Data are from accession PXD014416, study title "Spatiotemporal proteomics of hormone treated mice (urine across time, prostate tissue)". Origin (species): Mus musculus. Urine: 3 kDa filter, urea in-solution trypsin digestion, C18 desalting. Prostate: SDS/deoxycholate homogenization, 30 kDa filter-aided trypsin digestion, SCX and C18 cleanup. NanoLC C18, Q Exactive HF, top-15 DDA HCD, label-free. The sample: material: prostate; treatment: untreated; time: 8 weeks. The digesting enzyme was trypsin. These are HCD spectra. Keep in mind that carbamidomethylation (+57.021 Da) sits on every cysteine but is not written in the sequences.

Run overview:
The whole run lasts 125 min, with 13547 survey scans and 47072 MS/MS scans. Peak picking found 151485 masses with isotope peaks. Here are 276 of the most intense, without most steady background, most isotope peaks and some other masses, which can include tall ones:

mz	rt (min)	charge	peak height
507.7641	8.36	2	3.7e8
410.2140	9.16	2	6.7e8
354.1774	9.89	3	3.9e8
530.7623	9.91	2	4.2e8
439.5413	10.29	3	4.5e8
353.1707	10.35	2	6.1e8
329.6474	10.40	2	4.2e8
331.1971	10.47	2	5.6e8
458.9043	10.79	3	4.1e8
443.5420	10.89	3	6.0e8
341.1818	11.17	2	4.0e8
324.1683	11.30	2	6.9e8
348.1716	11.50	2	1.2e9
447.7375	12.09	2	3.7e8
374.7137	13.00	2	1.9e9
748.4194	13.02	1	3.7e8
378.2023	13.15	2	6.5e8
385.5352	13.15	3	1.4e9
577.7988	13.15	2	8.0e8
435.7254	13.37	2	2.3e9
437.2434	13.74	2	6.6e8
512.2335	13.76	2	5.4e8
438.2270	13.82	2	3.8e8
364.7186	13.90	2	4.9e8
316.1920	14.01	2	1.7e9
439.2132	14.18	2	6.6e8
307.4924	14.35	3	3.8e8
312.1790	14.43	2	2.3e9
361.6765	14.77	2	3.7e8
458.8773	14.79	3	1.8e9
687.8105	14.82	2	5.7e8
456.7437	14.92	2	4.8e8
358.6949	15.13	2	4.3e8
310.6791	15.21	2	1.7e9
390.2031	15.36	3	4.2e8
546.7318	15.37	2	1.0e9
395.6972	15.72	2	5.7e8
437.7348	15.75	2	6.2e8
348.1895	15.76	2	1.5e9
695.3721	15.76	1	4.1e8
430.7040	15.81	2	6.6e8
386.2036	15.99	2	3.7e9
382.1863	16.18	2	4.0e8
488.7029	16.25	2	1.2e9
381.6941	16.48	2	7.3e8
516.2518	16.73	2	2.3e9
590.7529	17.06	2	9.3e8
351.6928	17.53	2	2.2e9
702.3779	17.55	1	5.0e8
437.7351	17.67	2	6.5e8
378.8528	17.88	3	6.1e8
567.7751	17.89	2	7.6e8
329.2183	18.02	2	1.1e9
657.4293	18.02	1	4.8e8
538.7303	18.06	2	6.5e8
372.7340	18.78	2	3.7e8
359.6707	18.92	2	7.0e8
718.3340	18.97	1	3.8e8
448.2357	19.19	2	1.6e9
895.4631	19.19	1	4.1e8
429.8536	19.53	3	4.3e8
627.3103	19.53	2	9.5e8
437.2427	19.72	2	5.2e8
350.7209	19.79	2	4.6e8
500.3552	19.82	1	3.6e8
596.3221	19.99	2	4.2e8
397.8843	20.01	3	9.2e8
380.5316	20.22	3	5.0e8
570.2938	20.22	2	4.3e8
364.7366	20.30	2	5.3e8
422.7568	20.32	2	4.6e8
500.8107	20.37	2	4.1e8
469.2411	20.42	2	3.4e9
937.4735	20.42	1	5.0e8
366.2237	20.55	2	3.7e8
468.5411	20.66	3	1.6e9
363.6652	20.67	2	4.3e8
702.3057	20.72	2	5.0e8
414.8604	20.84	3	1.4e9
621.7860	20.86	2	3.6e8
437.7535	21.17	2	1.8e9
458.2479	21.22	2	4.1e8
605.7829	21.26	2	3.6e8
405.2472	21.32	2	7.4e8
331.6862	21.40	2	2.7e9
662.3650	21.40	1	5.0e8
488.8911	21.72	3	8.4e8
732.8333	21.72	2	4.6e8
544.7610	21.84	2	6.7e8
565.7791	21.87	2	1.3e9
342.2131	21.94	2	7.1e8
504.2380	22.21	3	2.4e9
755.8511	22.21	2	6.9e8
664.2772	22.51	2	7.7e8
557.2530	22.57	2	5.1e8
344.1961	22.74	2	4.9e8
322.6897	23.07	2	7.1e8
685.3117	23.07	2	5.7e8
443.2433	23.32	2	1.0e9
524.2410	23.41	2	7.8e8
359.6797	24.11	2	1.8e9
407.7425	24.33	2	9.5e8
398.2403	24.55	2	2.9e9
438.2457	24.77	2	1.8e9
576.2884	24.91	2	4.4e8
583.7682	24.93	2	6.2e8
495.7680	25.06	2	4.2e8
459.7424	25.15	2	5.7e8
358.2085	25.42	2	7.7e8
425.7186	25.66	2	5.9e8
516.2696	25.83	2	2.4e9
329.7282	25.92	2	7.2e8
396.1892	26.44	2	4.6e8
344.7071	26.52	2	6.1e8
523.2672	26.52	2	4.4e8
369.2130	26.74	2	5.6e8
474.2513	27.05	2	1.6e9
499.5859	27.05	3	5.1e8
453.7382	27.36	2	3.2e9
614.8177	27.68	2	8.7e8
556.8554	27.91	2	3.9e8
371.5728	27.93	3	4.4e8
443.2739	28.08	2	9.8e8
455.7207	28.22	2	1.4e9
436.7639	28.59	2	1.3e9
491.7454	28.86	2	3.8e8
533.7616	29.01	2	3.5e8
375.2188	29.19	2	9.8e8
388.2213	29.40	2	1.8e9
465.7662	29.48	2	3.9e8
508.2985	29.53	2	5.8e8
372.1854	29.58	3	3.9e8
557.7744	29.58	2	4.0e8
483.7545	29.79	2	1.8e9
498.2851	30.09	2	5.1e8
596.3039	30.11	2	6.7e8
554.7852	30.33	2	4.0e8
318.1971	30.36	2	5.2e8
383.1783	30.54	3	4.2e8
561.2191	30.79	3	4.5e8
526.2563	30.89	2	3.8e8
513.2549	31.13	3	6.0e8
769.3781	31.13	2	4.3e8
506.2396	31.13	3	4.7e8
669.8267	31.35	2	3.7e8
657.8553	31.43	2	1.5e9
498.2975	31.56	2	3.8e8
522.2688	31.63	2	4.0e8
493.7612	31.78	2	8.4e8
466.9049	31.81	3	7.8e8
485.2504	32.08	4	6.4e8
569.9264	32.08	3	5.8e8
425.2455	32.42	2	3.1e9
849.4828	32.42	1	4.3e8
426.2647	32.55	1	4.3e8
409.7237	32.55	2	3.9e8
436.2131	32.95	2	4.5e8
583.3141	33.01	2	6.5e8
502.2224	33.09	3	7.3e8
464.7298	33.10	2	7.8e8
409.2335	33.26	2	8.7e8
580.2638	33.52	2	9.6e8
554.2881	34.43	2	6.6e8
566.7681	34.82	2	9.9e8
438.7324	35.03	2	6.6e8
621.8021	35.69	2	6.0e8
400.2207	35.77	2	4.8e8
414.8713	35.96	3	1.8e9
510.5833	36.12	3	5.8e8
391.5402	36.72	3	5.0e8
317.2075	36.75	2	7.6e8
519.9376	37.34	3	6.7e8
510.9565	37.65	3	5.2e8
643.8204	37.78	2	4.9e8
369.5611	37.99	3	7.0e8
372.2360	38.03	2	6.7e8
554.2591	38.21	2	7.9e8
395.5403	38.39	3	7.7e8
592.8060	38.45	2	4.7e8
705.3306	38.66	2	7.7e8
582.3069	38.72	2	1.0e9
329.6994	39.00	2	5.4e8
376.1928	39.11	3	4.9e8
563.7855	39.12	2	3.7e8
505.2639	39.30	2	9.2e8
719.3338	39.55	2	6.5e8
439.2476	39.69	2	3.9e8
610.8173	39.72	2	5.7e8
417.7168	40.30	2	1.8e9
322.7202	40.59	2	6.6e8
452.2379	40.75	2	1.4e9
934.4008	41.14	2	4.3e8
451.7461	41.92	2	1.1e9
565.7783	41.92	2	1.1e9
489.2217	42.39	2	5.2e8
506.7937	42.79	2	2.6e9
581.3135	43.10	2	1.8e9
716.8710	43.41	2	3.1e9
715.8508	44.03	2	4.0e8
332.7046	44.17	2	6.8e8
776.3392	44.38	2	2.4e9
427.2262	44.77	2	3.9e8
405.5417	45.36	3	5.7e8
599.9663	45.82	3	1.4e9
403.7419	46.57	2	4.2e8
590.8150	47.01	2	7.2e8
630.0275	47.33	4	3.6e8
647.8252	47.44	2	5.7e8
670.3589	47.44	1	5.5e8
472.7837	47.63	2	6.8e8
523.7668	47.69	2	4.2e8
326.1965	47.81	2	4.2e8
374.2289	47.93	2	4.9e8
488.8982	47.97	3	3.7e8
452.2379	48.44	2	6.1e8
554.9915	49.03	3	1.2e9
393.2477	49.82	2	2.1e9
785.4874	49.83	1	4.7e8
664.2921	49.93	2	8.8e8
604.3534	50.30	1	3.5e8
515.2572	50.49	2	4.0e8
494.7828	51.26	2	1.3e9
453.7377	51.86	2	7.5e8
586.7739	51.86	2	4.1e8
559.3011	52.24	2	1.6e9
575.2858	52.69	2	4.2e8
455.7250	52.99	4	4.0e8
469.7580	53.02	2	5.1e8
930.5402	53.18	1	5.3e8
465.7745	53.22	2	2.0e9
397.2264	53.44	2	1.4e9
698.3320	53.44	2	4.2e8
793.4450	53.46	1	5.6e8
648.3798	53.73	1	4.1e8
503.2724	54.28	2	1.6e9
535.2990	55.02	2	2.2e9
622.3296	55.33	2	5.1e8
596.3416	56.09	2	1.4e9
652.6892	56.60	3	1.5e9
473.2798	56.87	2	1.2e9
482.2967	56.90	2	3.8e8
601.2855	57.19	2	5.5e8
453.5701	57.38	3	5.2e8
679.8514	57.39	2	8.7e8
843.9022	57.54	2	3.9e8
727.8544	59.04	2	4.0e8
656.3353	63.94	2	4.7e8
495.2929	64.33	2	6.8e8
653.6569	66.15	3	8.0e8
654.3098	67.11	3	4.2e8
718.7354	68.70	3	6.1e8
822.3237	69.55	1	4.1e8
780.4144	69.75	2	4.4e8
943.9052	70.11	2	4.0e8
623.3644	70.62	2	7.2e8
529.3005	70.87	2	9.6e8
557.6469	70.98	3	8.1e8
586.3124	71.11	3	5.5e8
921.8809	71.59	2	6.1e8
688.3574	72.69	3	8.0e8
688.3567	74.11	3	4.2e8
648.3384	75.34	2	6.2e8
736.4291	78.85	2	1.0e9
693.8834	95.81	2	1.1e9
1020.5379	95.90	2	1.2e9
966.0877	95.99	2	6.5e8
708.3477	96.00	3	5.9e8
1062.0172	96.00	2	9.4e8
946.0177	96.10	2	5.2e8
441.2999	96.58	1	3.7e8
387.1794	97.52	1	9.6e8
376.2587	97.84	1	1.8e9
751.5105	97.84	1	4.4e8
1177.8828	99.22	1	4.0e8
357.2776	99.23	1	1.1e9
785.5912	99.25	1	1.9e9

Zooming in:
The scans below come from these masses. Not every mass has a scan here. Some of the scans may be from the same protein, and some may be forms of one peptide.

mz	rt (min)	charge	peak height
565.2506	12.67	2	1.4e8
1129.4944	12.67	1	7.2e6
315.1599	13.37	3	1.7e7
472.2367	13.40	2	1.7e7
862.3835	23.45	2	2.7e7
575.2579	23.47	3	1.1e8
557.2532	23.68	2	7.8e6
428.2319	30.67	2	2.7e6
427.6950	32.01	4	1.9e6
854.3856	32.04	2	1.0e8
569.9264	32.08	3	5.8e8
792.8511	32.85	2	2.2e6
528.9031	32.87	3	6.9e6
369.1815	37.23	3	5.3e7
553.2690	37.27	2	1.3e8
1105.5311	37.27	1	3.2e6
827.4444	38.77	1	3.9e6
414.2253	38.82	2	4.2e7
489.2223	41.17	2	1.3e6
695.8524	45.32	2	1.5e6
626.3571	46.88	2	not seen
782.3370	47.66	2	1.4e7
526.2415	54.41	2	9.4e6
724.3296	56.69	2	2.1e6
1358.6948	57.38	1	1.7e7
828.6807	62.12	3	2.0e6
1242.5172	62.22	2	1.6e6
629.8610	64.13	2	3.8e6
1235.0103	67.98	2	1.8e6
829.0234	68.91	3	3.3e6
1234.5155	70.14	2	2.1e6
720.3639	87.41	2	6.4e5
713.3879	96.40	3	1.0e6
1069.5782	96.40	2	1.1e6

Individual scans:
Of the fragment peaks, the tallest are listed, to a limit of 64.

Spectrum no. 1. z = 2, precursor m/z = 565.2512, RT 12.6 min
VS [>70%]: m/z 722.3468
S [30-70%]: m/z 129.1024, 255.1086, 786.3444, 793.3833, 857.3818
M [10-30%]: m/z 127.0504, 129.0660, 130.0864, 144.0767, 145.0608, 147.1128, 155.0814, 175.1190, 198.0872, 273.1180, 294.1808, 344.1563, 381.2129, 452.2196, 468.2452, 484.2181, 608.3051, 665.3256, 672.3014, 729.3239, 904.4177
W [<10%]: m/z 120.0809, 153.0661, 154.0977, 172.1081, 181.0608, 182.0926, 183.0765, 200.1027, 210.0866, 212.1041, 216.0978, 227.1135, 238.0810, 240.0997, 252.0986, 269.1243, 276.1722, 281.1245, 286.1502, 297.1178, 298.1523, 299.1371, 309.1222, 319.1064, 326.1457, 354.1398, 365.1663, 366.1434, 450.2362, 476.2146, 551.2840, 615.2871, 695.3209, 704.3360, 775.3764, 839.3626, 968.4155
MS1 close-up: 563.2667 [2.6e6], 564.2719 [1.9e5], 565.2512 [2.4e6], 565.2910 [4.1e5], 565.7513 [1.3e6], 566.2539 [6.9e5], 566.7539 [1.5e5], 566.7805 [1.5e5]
Best match: GSQAGGGM[+15.9949]SSFK
Conf.: very high
Labelled peaks:
imm F	120.0809
b2-H2O+	127.0504
internal-AG	129.0660
y1-H2O+	129.1024
y1-NH3+	130.0864
b2+	145.0608
y1+	147.1128
internal-QA-CO	172.1081
internal-SQ-H2O	198.0872
internal-QA	200.1027
internal-SQ	216.0978
b3-H2O+	255.1086
b3+	273.1180
y2-H2O+	276.1722
y2+	294.1808
internal-GGGM[+15.9949]	319.1064
b4-H2O+	326.1457
b4+	344.1563
y7++	365.1663
y3+	381.2129
y4-H2O+	450.2362
y4+	468.2452
y10-H2O++	484.2181
y5-CH4SO+	551.2840
y6-CH4SO+	608.3051
y7-CH4SO+	665.3256
y6+	672.3014
y8-CH4SO+	722.3468
y7+	729.3239
y8+	786.3444
y9-CH4SO+	793.3833
y9+	857.3818
y10-NH3+	968.4155

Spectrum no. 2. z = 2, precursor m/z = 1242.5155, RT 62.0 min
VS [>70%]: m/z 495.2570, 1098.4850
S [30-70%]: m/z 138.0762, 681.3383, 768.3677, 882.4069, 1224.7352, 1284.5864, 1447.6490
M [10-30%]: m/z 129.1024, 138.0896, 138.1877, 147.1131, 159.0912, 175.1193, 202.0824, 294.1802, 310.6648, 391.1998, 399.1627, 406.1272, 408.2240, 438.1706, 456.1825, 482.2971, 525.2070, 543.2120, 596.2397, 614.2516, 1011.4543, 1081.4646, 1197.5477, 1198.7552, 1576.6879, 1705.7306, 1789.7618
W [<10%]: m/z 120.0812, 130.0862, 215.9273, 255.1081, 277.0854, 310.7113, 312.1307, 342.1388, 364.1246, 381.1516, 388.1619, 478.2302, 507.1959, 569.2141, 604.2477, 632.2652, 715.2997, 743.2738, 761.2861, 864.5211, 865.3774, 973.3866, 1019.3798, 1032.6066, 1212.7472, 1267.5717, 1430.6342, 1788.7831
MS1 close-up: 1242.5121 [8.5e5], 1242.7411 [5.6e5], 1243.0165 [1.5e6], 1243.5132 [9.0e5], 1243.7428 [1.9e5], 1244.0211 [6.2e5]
Best match: AGGSGSGSAM[+15.9949]EEYSVSENSWSNFK
Conf.: very high
Labelled peaks:
imm F	120.0812
y1-H2O+	129.1024
y1-NH3+	130.0862
y1+	147.1131
imm W	159.0912
internal-NS	202.0824
b4-H2O+	255.1081
internal-M[+15.9949]E	277.0854
y2+	294.1802
b5-H2O+	312.1307
internal-NSW	388.1619
y3-NH3+	391.1998
b6-H2O+	399.1627
internal-M[+15.9949]EE	406.1272
y3+	408.2240
b7-H2O+	456.1825
y4-NH3+	478.2302
y4+	495.2570
b8-H2O+	543.2120
b9-H2O+	614.2516
b9+	632.2652
y5+	681.3383
b10-CH4SO+	715.2997
b10-H2O+	761.2861
y6+	768.3677
y7-NH3+	865.3774
y7+	882.4069
b12-CH4SO+	973.3866
y8+	1011.4543
b12-H2O+	1019.3798
y9-NH3+	1081.4646
y9+	1098.4850
y10+	1197.5477
y11-NH3+	1267.5717
y11+	1284.5864
y12-NH3+	1430.6342
y12+	1447.6490
y13+	1576.6879
y14+	1705.7306
y15-CH4SO+	1788.7831

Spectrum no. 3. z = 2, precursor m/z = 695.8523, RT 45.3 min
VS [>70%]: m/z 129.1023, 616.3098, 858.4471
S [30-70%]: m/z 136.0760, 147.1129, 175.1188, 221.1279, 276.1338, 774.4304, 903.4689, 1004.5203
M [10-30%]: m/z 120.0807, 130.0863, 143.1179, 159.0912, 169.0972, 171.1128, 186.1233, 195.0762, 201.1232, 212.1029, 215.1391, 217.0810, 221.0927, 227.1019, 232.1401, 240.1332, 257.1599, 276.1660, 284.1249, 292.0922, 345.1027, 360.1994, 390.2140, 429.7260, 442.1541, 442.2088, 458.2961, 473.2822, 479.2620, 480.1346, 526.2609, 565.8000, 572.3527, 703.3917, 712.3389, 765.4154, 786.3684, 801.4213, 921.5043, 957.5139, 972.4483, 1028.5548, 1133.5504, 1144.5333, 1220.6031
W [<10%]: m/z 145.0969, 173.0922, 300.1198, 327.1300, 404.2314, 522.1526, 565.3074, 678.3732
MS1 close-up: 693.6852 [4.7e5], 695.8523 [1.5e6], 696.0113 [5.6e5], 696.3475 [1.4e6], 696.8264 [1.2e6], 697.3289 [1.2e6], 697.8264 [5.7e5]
Best match: VASETEAMVLGQR
Conf.: very high
Labelled peaks:
a2+	143.1179
b2+	171.1128
y1+	175.1188
b3-H2O+	240.1332
y3+	360.1994
y4+	473.2822
y5+	572.3527
y6+	703.3917
y7+	774.4304
y8+	903.4689
y9+	1004.5203
y10+	1133.5504
y11+	1220.6031

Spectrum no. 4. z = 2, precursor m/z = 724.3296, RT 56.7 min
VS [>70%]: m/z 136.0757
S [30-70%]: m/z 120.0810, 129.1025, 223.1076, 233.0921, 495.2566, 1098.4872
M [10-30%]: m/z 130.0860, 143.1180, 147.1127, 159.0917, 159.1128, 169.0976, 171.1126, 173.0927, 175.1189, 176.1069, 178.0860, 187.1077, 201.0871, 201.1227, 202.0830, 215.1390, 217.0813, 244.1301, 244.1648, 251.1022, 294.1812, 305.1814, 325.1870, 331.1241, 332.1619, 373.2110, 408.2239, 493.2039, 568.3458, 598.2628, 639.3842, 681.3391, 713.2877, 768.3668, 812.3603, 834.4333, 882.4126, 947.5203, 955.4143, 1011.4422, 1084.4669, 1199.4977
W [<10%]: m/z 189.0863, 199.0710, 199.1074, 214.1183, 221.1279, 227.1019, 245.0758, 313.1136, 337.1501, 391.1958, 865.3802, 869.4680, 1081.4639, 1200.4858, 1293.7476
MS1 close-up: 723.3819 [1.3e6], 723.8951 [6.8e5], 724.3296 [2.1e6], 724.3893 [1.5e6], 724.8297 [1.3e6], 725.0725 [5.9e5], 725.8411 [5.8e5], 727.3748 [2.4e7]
Against scan 2, the neutral mass is about 1036.37 Da lighter. The peaks in common include that scan's y1+, y2+, y3+, y4+, y5+, y6+, y7+ and y9+.
Best match: YSVSENSWSNFK
Conf.: very high
Labelled peaks:
imm F	120.0810
y1-H2O+	129.1025
y1-NH3+	130.0860
imm Y	136.0757
y1+	147.1127
imm W	159.0917
internal-SV-CO	159.1128
internal-SV-H2O	169.0976
internal-SV	187.1077
internal-SE-CO	189.0863
internal-SE-H2O	199.0710
internal-NS	202.0830
internal-SE	217.0813
a2+	223.1076
b2-H2O+	233.0921
b2+	251.1022
y2+	294.1812
internal-SEN-H2O	313.1136
internal-SEN	331.1241
b3-H2O+	332.1619
y3-NH3+	391.1958
y3+	408.2239
y4+	495.2566
y5+	681.3391
y6+	768.3668
y7-NH3+	865.3802
y7+	882.4126
y9-NH3+	1081.4639
y9+	1098.4872

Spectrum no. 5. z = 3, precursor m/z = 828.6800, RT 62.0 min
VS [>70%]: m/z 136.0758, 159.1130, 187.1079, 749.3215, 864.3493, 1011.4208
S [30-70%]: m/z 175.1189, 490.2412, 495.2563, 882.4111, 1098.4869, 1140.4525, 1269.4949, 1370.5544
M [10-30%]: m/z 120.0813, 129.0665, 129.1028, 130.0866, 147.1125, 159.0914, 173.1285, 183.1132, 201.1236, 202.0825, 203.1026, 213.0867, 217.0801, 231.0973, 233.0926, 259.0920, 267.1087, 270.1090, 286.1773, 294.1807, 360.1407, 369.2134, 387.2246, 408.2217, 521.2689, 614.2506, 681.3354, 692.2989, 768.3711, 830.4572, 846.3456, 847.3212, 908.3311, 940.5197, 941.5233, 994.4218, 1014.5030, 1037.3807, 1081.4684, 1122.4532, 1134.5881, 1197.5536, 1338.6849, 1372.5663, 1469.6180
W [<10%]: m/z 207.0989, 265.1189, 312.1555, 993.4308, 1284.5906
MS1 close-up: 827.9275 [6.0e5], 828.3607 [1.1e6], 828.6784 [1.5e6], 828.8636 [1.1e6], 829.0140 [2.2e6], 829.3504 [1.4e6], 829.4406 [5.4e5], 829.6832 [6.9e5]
The same neutral mass as scan 2, in a different charge state and at about the same time. The peaks in common include scan 2's y3+, y4+, y5+, y6+, y7+, y9+, y10+ and y11+.
Best match: AGGSGSGSAM[+15.9949]EEYSVSENSWSNFK
Conf.: very high
Labelled peaks:
imm F	120.0813
b2+	129.0665
y1-H2O+	129.1028
y1-NH3+	130.0866
imm Y	136.0758
y1+	147.1125
imm W	159.0914
internal-GGS	202.0825
y2+	294.1807
y3+	408.2217
y4+	495.2563
b9-H2O+	614.2506
y5+	681.3354
y6+	768.3711
y7+	882.4111
b11+	908.3311
y8-H2O+	993.4308
y8-NH3+	994.4218
b12+	1037.3807
y9-NH3+	1081.4684
y9+	1098.4869
y10+	1197.5536
y11+	1284.5906
Looks chimeric with: SVVTEEFNGSDWER, 2+, precursor 827.87. Ions: y1+ 175.1189, b2+ 187.1079, b3+ 286.1773, b4+ 387.2246, y3+ 490.2412, y5+ 692.2989, y6+ 749.3215

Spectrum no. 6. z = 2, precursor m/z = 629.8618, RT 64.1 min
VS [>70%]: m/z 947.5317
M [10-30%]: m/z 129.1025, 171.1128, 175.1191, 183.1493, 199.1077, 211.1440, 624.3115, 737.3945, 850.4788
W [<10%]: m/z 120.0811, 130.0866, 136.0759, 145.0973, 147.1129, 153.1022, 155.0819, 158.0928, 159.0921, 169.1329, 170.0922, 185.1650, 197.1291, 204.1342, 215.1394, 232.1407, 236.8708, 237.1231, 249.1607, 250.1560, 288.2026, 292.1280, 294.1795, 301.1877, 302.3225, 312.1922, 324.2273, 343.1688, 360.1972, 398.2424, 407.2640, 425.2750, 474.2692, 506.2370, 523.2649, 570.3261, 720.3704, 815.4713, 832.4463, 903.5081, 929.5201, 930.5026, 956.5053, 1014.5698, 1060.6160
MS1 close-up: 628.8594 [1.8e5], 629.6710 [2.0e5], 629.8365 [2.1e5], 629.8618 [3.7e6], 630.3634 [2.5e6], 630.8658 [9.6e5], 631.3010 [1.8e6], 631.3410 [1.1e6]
Best match: TPIPILTYQGR
Conf.: very high
Labelled peaks:
imm Y	136.0759
y1-NH3+	158.0928
a2+	171.1128
y1+	175.1191
internal-PI-CO	183.1493
internal-LT-H2O	197.1291
b2+	199.1077
internal-PI	211.1440
internal-LT	215.1394
y2+	232.1407
internal-YQ	292.1280
b3-H2O+	294.1795
b3+	312.1922
internal-IPI	324.2273
y3-NH3+	343.1688
y3+	360.1972
internal-PILT	425.2750
y8++	474.2692
y4-NH3+	506.2370
y4+	523.2649
y5+	624.3115
y6-NH3+	720.3704
y6+	737.3945
y7+	850.4788
y8-H2O+	929.5201
y8-NH3+	930.5026
y8+	947.5317
y9+	1060.6160

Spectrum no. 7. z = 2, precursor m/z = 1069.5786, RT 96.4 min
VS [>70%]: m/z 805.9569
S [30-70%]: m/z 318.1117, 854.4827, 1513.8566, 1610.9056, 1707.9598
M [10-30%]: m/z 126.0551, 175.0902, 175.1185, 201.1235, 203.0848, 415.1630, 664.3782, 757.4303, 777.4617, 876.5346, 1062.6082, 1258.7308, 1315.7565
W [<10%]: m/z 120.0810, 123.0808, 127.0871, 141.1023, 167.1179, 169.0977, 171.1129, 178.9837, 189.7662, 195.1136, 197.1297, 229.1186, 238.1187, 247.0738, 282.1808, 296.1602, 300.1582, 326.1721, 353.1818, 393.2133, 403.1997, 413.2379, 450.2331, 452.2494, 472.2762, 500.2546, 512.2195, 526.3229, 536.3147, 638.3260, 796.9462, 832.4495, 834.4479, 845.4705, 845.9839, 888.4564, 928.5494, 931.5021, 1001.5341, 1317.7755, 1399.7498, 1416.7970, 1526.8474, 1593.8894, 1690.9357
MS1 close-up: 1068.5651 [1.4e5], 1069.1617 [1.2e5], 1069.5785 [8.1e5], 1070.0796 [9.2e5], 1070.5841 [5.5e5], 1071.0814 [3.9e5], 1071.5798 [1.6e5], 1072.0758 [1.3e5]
Best match: AMDIPPPTGPVWVLGATFIR
Conf.: very high
Labelled peaks:
imm F	120.0810
internal-PP-CO	167.1179
internal-LG	171.1129
a2+	175.0902
y1+	175.1185
internal-PP	195.1136
internal-PV	197.1297
internal-DI-CO	201.1235
b2+	203.0848
internal-DI	229.1186
internal-MD	247.0738
internal-PPT	296.1602
b3+	318.1117
internal-DIP	326.1721
internal-PPTG	353.1818
internal-PPPT	393.2133
internal-PPPTG	450.2331
internal-PTGPV	452.2494
y4+	536.3147
internal-PTGPVW	638.3260
y6+	664.3782
y14++	757.4303
y7+	777.4617
y15-H2O++	796.9462
y15++	805.9569
y16-H2O++	845.4705
y16++	854.4827
y8+	876.5346
y9+	1062.6082
y11+	1258.7308
y12+	1315.7565
y13+	1416.7970
y14+	1513.8566
y15-NH3+	1593.8894
y15+	1610.9056
y16-NH3+	1690.9357
y16+	1707.9598

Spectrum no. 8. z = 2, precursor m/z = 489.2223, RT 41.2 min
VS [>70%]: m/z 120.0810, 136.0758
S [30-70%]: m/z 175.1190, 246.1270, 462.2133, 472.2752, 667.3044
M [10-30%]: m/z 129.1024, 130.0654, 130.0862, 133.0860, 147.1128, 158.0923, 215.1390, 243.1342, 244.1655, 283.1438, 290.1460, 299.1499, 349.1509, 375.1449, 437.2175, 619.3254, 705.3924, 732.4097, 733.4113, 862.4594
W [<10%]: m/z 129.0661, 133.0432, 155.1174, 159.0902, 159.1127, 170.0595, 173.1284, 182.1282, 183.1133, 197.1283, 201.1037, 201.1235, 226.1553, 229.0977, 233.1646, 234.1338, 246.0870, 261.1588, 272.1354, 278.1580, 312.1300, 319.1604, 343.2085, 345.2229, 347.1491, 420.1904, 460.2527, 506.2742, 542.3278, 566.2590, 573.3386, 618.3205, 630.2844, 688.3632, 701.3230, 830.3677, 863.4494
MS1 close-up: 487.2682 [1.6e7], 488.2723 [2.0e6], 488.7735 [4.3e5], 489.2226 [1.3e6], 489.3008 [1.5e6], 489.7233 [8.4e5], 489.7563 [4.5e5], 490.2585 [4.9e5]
Best match: FYTEFDR
Conf.: very high
Labelled peaks:
imm F	120.0810
imm Y	136.0758
y1-NH3+	158.0923
y1+	175.1190
y2-H2O+	272.1354
a2+	283.1438
y2+	290.1460
y3-NH3+	420.1904
y3+	437.2175
y4+	566.2590
y5+	667.3044
y6+	830.3677

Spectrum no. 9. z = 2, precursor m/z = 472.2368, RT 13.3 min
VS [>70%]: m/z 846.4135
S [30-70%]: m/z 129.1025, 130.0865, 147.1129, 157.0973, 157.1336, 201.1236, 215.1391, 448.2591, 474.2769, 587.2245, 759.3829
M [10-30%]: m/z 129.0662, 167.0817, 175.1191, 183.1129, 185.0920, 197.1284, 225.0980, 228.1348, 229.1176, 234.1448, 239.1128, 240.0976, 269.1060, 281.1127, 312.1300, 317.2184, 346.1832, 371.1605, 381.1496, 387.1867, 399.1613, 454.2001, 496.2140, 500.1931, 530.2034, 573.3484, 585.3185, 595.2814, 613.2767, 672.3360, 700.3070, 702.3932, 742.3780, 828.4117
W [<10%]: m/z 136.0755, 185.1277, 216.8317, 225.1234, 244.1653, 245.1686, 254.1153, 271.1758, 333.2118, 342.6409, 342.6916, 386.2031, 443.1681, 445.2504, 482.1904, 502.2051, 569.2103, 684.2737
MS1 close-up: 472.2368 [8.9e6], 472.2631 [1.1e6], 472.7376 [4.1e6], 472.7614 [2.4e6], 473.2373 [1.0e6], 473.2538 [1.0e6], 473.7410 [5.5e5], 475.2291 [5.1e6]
Best match: PSSSHMGIK
Conf.: very high
Labelled peaks:
y1-H2O+	129.1025
y1-NH3+	130.0865
y1+	147.1129
a2+	157.0973
b2-H2O+	167.0817
b2+	185.0920
b3-H2O+	254.1153
internal-SSH	312.1300
y3+	317.2184
b7++	342.6409
internal-SSSH	399.1613
internal-SSHM	443.1681
y4+	448.2591
b5+	496.2140
y5+	585.3185
b7+	684.2737
y7+	759.3829
y8+	846.4135

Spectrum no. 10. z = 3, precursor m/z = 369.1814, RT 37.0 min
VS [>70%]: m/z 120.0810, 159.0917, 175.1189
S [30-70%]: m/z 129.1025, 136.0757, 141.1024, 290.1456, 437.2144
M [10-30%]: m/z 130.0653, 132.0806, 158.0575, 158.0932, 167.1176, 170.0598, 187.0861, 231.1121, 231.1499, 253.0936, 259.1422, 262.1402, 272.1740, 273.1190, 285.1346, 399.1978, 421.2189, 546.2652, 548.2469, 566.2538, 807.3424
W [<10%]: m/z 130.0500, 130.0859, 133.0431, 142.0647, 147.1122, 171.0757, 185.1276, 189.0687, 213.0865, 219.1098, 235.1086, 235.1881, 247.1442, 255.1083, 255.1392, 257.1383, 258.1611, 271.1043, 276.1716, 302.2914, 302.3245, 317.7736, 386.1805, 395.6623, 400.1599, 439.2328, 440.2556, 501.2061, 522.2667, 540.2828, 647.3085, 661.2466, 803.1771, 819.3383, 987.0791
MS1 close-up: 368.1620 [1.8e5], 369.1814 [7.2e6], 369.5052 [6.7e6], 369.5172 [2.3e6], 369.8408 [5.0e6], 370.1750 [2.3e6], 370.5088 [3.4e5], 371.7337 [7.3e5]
Relative to scan 8, this peptide measures about 128.09 Da heavier. Recurring here: that scan's y1+, y2+, y3+ and y4+.
Best match: KFYTEFDR
Conf.: very high
Labelled peaks:
imm F	120.0810
imm Y	136.0757
y1-NH3+	158.0932
y1+	175.1189
y3++	219.1098
b2-H2O+	258.1611
b2-NH3+	259.1422
y2-NH3+	273.1190
b2+	276.1716
y2+	290.1456
b3-H2O+	421.2189
y3+	437.2144
b3+	439.2328
b4-H2O+	522.2667
b4+	540.2828
y4-H2O+	548.2469
y4+	566.2538

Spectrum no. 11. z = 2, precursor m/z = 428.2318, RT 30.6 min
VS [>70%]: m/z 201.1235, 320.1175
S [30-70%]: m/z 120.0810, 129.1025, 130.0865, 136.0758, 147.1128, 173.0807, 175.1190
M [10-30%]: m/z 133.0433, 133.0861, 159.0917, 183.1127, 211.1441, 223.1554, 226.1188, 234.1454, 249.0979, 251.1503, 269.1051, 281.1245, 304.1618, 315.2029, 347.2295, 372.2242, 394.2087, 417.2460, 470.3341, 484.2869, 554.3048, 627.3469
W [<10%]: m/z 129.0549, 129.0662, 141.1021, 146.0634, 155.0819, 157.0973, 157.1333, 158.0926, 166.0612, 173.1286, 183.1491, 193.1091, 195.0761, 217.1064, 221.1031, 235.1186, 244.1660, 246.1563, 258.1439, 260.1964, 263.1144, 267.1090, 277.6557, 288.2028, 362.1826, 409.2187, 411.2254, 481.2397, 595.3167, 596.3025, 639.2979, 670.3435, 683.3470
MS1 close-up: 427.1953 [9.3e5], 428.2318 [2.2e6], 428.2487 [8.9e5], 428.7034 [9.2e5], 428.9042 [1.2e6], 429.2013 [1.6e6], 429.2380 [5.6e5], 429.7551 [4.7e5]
Best match: HLEESIK
Conf.: high
Labelled peaks:
y1-H2O+	129.1025
y1-NH3+	130.0865
y1+	147.1128
a2+	223.1554
b2+	251.1503
y2+	260.1964
y3+	347.2295
b3-H2O+	362.1826

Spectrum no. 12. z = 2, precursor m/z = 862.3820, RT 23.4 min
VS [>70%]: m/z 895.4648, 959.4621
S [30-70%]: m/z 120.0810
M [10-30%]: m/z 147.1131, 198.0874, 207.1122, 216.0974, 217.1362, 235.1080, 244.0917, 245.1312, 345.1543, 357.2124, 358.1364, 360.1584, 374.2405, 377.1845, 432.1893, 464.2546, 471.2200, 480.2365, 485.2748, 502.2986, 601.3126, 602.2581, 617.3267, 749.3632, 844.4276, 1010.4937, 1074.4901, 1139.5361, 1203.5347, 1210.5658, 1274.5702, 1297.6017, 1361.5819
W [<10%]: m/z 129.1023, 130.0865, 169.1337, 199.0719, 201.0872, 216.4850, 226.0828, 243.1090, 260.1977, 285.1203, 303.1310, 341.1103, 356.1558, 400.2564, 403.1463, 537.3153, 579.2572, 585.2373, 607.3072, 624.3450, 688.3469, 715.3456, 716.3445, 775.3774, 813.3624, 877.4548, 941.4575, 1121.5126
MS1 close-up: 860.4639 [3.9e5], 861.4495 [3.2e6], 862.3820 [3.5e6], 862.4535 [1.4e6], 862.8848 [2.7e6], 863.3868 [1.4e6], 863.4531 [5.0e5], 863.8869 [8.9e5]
Best match: FSQSAEDPSSSHM[+15.9949]GIK
Conf.: very high
Labelled peaks:
imm F	120.0810
y1-H2O+	129.1023
y1-NH3+	130.0865
y1+	147.1131
a2+	207.1122
b2+	235.1080
y2+	260.1977
internal-SQS-H2O	285.1203
internal-SQS	303.1310
b3-H2O+	345.1543
y4-CH4SO+	400.2564
internal-SAED	403.1463
b4-H2O+	432.1893
y4+	464.2546
y9++	480.2365
y5-CH4SO+	537.3153
y5+	601.3126
y6-CH4SO+	624.3450
y6+	688.3469
y7+	775.3774
y9-CH4SO+	895.4648
y9-H2O+	941.4575
y9+	959.4621
y10-CH4SO+	1010.4937
y10+	1074.4901
y11-CH4SO+	1139.5361
y11+	1203.5347
y12-CH4SO+	1210.5658
y12+	1274.5702
y13-CH4SO+	1297.6017

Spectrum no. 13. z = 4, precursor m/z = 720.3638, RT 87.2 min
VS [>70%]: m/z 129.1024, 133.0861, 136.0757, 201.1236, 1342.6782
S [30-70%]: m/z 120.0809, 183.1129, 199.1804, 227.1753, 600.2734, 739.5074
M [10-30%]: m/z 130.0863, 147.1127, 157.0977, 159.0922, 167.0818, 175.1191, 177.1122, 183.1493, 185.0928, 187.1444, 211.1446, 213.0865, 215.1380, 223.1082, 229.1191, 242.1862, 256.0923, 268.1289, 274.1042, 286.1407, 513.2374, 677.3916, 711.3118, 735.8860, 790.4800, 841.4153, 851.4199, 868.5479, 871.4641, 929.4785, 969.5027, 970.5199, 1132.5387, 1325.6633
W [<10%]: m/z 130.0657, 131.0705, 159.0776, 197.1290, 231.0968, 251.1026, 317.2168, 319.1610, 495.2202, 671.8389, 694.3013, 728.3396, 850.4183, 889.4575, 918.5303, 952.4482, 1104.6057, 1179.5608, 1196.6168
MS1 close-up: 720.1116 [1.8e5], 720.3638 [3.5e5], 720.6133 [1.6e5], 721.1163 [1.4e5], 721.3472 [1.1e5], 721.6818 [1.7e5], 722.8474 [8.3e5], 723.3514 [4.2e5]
Best match: none found

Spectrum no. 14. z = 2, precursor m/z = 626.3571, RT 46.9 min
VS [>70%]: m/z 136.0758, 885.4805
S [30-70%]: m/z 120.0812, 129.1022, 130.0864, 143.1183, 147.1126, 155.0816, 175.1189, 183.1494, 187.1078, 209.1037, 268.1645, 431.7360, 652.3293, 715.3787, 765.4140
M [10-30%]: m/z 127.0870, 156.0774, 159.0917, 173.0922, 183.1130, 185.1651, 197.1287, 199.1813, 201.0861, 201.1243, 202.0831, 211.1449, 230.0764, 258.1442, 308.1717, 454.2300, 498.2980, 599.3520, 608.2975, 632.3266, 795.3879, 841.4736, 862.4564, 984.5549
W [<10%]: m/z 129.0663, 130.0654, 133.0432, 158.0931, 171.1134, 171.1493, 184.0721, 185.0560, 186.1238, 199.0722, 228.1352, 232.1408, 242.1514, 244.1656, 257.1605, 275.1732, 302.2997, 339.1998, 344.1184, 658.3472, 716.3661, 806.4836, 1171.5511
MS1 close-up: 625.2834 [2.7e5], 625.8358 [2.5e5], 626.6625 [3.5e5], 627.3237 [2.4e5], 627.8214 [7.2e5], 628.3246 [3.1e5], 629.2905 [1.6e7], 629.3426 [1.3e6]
Best match: GPLVGIGPTSTPR
Conf.: very high
Labelled peaks:
a2+	127.0870
b2+	155.0816
y1-NH3+	158.0931
y1+	175.1189
b3+	268.1645
y6+	658.3472
y7+	715.3787
y9+	885.4805
y10+	984.5549

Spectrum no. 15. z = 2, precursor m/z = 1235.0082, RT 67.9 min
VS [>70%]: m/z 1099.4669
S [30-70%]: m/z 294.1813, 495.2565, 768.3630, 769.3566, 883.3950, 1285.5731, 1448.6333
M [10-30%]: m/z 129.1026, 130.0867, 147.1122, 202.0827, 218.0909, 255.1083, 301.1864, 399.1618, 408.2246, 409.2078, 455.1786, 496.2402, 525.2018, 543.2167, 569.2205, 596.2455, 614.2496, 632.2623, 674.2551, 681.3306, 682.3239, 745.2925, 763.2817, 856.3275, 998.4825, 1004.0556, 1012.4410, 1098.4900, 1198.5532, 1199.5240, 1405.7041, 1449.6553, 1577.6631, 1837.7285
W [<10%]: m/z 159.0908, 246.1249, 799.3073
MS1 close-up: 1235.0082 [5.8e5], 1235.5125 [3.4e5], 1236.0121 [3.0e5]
Relative to scan 2, this peptide measures about 15.01 Da lighter. The peaks in common include that scan's b9+, y1+ and y2+.
Best match: AGGSGSGSAMEEYSVSENSWSN[+0.9840]FK
Conf.: moderate
Lower-ranked matches: AGGSGSGSAMEEYSVSEN[+0.9840]SWSNFK (very low)
Localization is not certain.
Labelled peaks for the leading candidate:
y1-H2O+	129.1026
y1-NH3+	130.0867
y1+	147.1122
imm W	159.0908
internal-NS	202.0827
b4-H2O+	255.1083
y2+	294.1813
b6-H2O+	399.1618
y3+	409.2078
y4+	496.2402
b8-H2O+	543.2167
b9-H2O+	614.2496
b9+	632.2623
y5+	682.3239
b10-H2O+	745.2925
y6+	769.3566
y7+	883.3950
y8+	1012.4410
y9+	1099.4669
y10+	1198.5532
y11+	1285.5731
y12+	1448.6333
y13+	1577.6631

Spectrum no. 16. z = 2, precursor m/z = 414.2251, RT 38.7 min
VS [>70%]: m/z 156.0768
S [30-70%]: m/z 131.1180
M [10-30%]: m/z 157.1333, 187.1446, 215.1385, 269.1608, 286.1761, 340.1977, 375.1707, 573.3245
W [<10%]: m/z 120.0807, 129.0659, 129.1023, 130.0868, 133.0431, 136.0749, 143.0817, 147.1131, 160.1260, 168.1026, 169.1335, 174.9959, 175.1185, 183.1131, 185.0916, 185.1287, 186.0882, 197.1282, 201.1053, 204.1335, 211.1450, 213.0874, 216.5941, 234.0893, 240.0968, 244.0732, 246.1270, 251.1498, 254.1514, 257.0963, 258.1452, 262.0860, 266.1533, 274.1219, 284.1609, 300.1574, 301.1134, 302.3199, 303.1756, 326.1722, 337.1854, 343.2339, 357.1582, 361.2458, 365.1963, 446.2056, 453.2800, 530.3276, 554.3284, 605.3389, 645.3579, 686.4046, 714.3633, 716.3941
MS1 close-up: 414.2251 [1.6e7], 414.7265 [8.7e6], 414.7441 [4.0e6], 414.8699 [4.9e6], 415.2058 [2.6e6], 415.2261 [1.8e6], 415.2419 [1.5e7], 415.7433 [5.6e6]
Best match: LCTLALH
Conf.: very high
Labelled peaks:
imm C(cam)	133.0431
y1+	156.0768
a2+	246.1270
y2-H2O+	251.1498
y2+	269.1608
b2+	274.1219
internal-TLA	286.1761
y3+	340.1977
b3-H2O+	357.1582
b3+	375.1707
internal-CTLA	446.2056
y4+	453.2800
y5+	554.3284
y6+	714.3633

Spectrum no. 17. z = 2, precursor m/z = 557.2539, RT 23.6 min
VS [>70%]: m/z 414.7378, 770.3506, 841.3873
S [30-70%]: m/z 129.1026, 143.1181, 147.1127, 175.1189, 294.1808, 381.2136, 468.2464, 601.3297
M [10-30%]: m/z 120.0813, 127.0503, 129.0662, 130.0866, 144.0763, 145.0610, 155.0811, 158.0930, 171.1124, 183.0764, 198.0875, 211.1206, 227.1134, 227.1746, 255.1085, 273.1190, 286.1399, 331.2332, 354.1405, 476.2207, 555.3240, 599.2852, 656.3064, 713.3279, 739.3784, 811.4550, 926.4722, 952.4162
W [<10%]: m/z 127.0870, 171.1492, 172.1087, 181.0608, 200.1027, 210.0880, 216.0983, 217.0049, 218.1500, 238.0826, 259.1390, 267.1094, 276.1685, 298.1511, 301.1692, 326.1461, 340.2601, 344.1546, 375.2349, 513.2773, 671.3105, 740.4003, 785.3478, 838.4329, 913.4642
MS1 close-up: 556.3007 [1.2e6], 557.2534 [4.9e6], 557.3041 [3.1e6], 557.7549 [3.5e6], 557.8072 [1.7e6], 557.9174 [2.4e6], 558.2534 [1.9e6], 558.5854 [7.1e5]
Against scan 1, the neutral mass is about 15.99 Da lighter. Shared peaks include scan 1's b2+, b3+, b4+, y1+, y2+, y3+ and y4+. Shifted by that mass: that scan's y6+ to 656.3064, y7+ to 713.3279, y8+ to 770.3506, y9+ to 841.3873.
Best match: GSQAGGGMSSFK
Conf.: very high
Labelled peaks:
imm F	120.0813
b2-H2O+	127.0503
internal-AG	129.0662
y1-H2O+	129.1026
y1-NH3+	130.0866
b2+	145.0610
y1+	147.1127
internal-QA-CO	172.1087
internal-SQ-H2O	198.0875
internal-QA	200.1027
internal-SQ	216.0983
b3-H2O+	255.1085
b3+	273.1190
y2-H2O+	276.1685
y2+	294.1808
b4-H2O+	326.1461
b4+	344.1546
y3+	381.2136
y4+	468.2464
y10-H2O++	476.2207
y5+	599.2852
y6+	656.3064
y7+	713.3279
y8+	770.3506
y9+	841.3873
y10-NH3+	952.4162

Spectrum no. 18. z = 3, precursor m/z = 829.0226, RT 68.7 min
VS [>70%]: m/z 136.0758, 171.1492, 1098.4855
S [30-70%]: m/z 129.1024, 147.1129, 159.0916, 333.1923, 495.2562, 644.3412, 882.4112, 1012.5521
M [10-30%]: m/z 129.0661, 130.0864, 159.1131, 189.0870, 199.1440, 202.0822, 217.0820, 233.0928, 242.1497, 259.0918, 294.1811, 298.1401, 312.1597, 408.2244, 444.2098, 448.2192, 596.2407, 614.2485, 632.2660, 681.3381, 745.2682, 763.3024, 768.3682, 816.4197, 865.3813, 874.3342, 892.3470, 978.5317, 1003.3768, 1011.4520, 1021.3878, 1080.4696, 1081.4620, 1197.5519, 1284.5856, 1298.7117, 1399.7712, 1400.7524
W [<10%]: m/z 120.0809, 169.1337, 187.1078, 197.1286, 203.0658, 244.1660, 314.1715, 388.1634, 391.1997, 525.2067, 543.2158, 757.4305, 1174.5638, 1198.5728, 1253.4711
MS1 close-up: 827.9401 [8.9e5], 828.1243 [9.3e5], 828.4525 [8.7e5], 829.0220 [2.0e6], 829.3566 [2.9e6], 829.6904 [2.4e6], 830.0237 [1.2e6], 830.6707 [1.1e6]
Best match: AGGSGSGSAM[+15.9949]EEYSVSENSWSNFK via the M+1 peak
Conf.: high
Labelled peaks:
imm F	120.0809
b2+	129.0661
y1-H2O+	129.1024
y1-NH3+	130.0864
imm Y	136.0758
y1+	147.1129
imm W	159.0916
internal-SV-CO	159.1131
internal-SV	187.1078
internal-SE-CO	189.0870
internal-NS	202.0822
internal-SE	217.0820
internal-EE	259.0918
y2+	294.1811
internal-NSW	388.1634
y3-NH3+	391.1997
y3+	408.2244
y4+	495.2562
b8-H2O+	543.2158
b9-H2O+	614.2485
b9+	632.2660
y5+	681.3381
y6+	768.3682
y7-NH3+	865.3813
y7+	882.4112
y8+	1011.4520
y9-H2O+	1080.4696
y9-NH3+	1081.4620
y9+	1098.4855
y10+	1197.5519
y11+	1284.5856

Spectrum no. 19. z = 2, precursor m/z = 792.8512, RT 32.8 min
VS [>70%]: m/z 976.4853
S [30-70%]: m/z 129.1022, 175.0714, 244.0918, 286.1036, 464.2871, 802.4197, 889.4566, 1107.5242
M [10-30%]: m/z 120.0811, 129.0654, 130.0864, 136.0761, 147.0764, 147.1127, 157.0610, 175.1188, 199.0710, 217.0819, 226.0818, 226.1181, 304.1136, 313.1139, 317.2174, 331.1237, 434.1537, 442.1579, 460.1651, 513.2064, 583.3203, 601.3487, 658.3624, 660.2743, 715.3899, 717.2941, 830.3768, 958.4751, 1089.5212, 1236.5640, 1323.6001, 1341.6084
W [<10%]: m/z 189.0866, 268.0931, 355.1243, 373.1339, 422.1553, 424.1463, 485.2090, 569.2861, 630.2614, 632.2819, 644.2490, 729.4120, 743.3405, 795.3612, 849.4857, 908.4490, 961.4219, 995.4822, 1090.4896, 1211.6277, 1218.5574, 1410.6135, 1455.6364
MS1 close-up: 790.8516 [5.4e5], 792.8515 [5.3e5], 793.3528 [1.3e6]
Best match: SSSSEMSSSGGHFGLK
Conf.: very high
Labelled peaks:
imm F	120.0811
y1-H2O+	129.1022
y1-NH3+	130.0864
a2+	147.0764
y1+	147.1127
b2-H2O+	157.0610
b2+	175.0714
internal-SE-CO	189.0866
internal-SE-H2O	199.0710
internal-SE	217.0819
b3-H2O+	244.0918
internal-SSE-H2O	286.1036
internal-SSE	304.1136
y3+	317.2174
b4-H2O+	331.1237
b5-H2O+	460.1651
y4+	464.2871
y5+	601.3487
y6+	658.3624
y7+	715.3899
y8+	802.4197
y9+	889.4566
y10-H2O+	958.4751
y10+	976.4853
y11-H2O+	1089.5212
y11-NH3+	1090.4896
y11+	1107.5242
y12-H2O+	1218.5574
y12+	1236.5640
y13+	1323.6001

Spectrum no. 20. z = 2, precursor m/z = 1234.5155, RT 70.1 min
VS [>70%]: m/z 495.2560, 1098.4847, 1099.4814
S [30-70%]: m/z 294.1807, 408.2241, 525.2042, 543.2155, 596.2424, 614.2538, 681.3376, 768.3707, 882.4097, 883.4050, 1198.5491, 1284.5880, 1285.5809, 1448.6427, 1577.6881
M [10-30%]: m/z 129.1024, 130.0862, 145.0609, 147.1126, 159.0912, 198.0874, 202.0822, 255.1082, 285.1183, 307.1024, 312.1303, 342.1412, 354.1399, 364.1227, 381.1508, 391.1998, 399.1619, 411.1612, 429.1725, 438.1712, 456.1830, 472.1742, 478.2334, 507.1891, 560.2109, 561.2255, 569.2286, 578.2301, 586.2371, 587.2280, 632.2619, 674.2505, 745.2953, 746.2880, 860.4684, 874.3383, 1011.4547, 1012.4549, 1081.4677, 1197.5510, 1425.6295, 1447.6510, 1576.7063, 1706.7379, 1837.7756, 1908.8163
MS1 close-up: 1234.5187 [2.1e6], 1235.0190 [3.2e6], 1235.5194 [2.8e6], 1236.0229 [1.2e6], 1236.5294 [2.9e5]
Compared with scan 2, this peptide measures about 16.00 Da lighter. Recurring here: that scan's y6+, y7+, y8+, y9+, y10+, y11+, y12+ and y13+.
Best match: AGGSGSGSAMEEYSVSENSWSNFK
Conf.: very high
Labelled peaks:
y1-H2O+	129.1024
y1-NH3+	130.0862
internal-GS	145.0609
y1+	147.1126
imm W	159.0912
internal-NS	202.0822
b4-H2O+	255.1082
y2+	294.1807
b5-H2O+	312.1303
y3-NH3+	391.1998
b6-H2O+	399.1619
y3+	408.2241
b7-H2O+	456.1830
y4-NH3+	478.2334
y4+	495.2560
b8-H2O+	543.2155
b8+	561.2255
b9-H2O+	614.2538
b9+	632.2619
y5+	681.3376
b10-H2O+	745.2953
y6+	768.3707
b11-H2O+	874.3383
y7+	882.4097
y8+	1011.4547
y8+ isotope	1012.4549
y9-NH3+	1081.4677
y9+	1098.4847
y9+ isotope	1099.4814
y10+	1197.5510
y11+	1284.5880
y11+ isotope	1285.5809
y12+	1447.6510
y12+ isotope	1448.6427
y13+	1576.7063

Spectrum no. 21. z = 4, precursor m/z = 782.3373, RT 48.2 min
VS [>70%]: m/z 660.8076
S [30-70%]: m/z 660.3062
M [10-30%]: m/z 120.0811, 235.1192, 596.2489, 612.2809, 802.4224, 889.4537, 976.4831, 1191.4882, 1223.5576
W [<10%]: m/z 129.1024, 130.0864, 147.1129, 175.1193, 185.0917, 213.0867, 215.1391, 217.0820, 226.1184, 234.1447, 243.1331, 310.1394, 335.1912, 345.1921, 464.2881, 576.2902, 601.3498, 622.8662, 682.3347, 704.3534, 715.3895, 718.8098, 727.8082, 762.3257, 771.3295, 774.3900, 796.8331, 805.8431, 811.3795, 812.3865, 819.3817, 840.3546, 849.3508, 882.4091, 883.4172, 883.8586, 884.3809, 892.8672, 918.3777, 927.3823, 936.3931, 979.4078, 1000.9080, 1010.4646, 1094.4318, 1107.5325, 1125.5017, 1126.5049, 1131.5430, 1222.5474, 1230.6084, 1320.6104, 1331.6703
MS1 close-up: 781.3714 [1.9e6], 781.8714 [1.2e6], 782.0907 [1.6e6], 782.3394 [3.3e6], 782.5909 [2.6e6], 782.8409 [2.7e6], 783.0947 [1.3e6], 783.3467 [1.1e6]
Best match: HPSSISSESFHEESSSSSEMSSSGGHFGLK via the M+1 peak
Conf.: high
Labelled peaks:
imm F	120.0811
y1-H2O+	129.1024
y1-NH3+	130.0864
y1+	147.1129
b2+	235.1192
y4+	464.2881
y5+	601.3498
y7+	715.3895
b13-H2O++	718.8098
b13++	727.8082
b14-H2O++	762.3257
b14++	771.3295
y8+	802.4224
b15-H2O++	805.8431
b16-H2O++	849.3508
y9+	889.4537
b17-H2O++	892.8672
b18-H2O++	936.3931
y10+	976.4831
b19-H2O++	1000.9080
y11+	1107.5325

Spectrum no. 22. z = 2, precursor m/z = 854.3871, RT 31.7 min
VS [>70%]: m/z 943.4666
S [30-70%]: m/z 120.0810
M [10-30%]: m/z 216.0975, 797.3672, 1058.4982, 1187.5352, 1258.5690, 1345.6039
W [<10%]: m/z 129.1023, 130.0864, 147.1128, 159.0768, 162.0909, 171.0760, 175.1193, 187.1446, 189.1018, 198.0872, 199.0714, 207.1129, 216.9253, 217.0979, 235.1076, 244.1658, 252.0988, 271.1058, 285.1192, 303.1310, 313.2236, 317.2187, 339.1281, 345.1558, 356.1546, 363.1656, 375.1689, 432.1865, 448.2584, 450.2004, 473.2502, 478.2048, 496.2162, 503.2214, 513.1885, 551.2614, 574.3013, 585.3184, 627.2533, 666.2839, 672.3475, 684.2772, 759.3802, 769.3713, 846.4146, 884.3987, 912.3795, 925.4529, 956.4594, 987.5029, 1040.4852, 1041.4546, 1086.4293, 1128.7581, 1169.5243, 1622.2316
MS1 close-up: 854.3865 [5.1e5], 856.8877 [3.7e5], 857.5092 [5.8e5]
Against scan 12, this peptide measures about 15.99 Da lighter. Shared peaks include scan 12's b2+ and y1+. Shifted by that mass: that scan's y4+ to 448.2584, y5+ to 585.3184, y6+ to 672.3475, y7+ to 759.3802, y9+ to 943.4666.
Best match: FSQSAEDPSSSHMGIK
Conf.: very high
Labelled peaks:
imm F	120.0810
y1-H2O+	129.1023
y1-NH3+	130.0864
y1+	147.1128
internal-SA	159.0768
internal-SQ-H2O	198.0872
a2+	207.1129
internal-SQ	216.0975
b2-H2O+	217.0979
b2+	235.1076
internal-SQS-H2O	285.1192
internal-SQS	303.1310
y3+	317.2187
b3-H2O+	345.1558
b3+	363.1656
b4-H2O+	432.1865
y4+	448.2584
b4+	450.2004
internal-PSSSH	496.2162
b5-H2O+	503.2214
y5+	585.3184
internal-PSSSHM	627.2533
y6+	672.3475
y7+	759.3802
y8+	846.4146
y9-H2O+	925.4529
y9+	943.4666
y10-H2O+	1040.4852
y10+	1058.4982
y11-H2O+	1169.5243
y11+	1187.5352
y12+	1258.5690
y13+	1345.6039

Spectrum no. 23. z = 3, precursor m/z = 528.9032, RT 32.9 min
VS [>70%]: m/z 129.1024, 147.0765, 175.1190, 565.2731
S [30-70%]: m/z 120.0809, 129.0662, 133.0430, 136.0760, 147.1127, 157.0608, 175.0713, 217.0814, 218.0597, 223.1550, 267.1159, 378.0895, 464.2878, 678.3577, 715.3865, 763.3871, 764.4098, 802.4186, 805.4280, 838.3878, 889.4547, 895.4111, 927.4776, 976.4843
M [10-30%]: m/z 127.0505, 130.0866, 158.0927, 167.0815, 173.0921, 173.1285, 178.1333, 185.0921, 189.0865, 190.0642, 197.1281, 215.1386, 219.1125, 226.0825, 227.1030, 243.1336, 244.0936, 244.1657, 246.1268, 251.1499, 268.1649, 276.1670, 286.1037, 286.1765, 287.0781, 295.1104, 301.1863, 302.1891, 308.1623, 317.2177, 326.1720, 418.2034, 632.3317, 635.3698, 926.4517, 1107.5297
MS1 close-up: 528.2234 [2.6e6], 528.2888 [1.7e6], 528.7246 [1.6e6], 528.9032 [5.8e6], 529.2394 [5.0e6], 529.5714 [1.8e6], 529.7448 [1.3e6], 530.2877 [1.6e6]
The same neutral mass as scan 19, at another charge and at about the same time. Recurring here: that scan's y1+, y3+, y4+, y7+, y8+, y9+, y10+ and y11+.
Best match: SSSSEMSSSGGHFGLK
Conf.: very high
Labelled peaks:
imm F	120.0809
y1-H2O+	129.1024
y1-NH3+	130.0866
a2+	147.0765
y1+	147.1127
b2-H2O+	157.0608
b2+	175.0713
b3-H2O+	244.0936
y3+	317.2177
y4+	464.2878
y7+	715.3865
y8+	802.4186
y9+	889.4547
y10+	976.4843
y11+	1107.5297

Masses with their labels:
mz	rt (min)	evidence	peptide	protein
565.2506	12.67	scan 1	GSQAGGGM[+15.9949]SSFK	Svs5
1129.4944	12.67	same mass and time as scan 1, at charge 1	GSQAGGGM[+15.9949]SSFK	Svs5
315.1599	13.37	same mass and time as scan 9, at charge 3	PSSSHMGIK	Svs5
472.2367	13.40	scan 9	PSSSHMGIK	Svs5
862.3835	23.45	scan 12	FSQSAEDPSSSHM[+15.9949]GIK	Svs5
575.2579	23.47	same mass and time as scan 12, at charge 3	FSQSAEDPSSSHM[+15.9949]GIK	Svs5
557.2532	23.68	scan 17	GSQAGGGMSSFK	Svs5
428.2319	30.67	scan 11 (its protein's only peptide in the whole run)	HLEESIK	Cdk5rap2 (rests on one peptide)
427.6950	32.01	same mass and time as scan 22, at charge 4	FSQSAEDPSSSHMGIK	Svs5
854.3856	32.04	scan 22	FSQSAEDPSSSHMGIK	Svs5
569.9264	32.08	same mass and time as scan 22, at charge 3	FSQSAEDPSSSHMGIK	Svs5
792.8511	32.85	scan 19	SSSSEMSSSGGHFGLK	Svs5
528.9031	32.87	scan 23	SSSSEMSSSGGHFGLK	Svs5
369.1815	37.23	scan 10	KFYTEFDR	Ren1 (or a close relative)
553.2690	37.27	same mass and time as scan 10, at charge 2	KFYTEFDR	Ren1 (or a close relative)
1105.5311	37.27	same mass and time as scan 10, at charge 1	KFYTEFDR	Ren1 (or a close relative)
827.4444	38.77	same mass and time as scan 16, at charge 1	LCTLALH	Ren1
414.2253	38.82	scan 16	LCTLALH	Ren1
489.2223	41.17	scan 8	FYTEFDR	Ren1 (or a close relative)
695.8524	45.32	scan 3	VASETEAMVLGQR	a variant or close relative of Cgn
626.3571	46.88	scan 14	GPLVGIGPTSTPR	Nup133
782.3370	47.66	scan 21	HPSSISSESFHEESSSSSEMSSSGGHFGLK via the M+1 peak	Svs5
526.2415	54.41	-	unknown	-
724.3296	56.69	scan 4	YSVSENSWSNFK	Svs5
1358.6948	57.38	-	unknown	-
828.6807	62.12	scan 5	AGGSGSGSAM[+15.9949]EEYSVSENSWSNFK	Svs5
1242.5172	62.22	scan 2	AGGSGSGSAM[+15.9949]EEYSVSENSWSNFK	Svs5
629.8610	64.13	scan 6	TPIPILTYQGR	Dglucy
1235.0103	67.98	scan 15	AGGSGSGSAMEEYSVSENSWSN[+0.9840]FK (site uncertain)	Svs5
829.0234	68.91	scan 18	AGGSGSGSAM[+15.9949]EEYSVSENSWSNFK via the M+1 peak	Svs5
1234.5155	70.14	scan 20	AGGSGSGSAMEEYSVSENSWSNFK	Svs5
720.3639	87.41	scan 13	unknown	-
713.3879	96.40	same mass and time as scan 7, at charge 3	AMDIPPPTGPVWVLGATFIR	Ren1 (or a close relative)
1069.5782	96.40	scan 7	AMDIPPPTGPVWVLGATFIR	Ren1 (or a close relative)

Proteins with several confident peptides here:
- Scans 1, 2, 4, 5, 9, 12, 15, 17, 18, 19, 20, 21, 22 and 23: 7 peptides of Seminal vesicle secretory protein 5 (Svs5, P30933). These scans cover residues 26-41, 44-67, 70-99 and 102-113 of its 122 residues.
- Scans 7, 8, 10 and 16: 4 peptides of Renin-1 (Ren1, P06281). These scans cover residues 357-391 of its 402 residues. 3 of the peptides could also come from a close relative.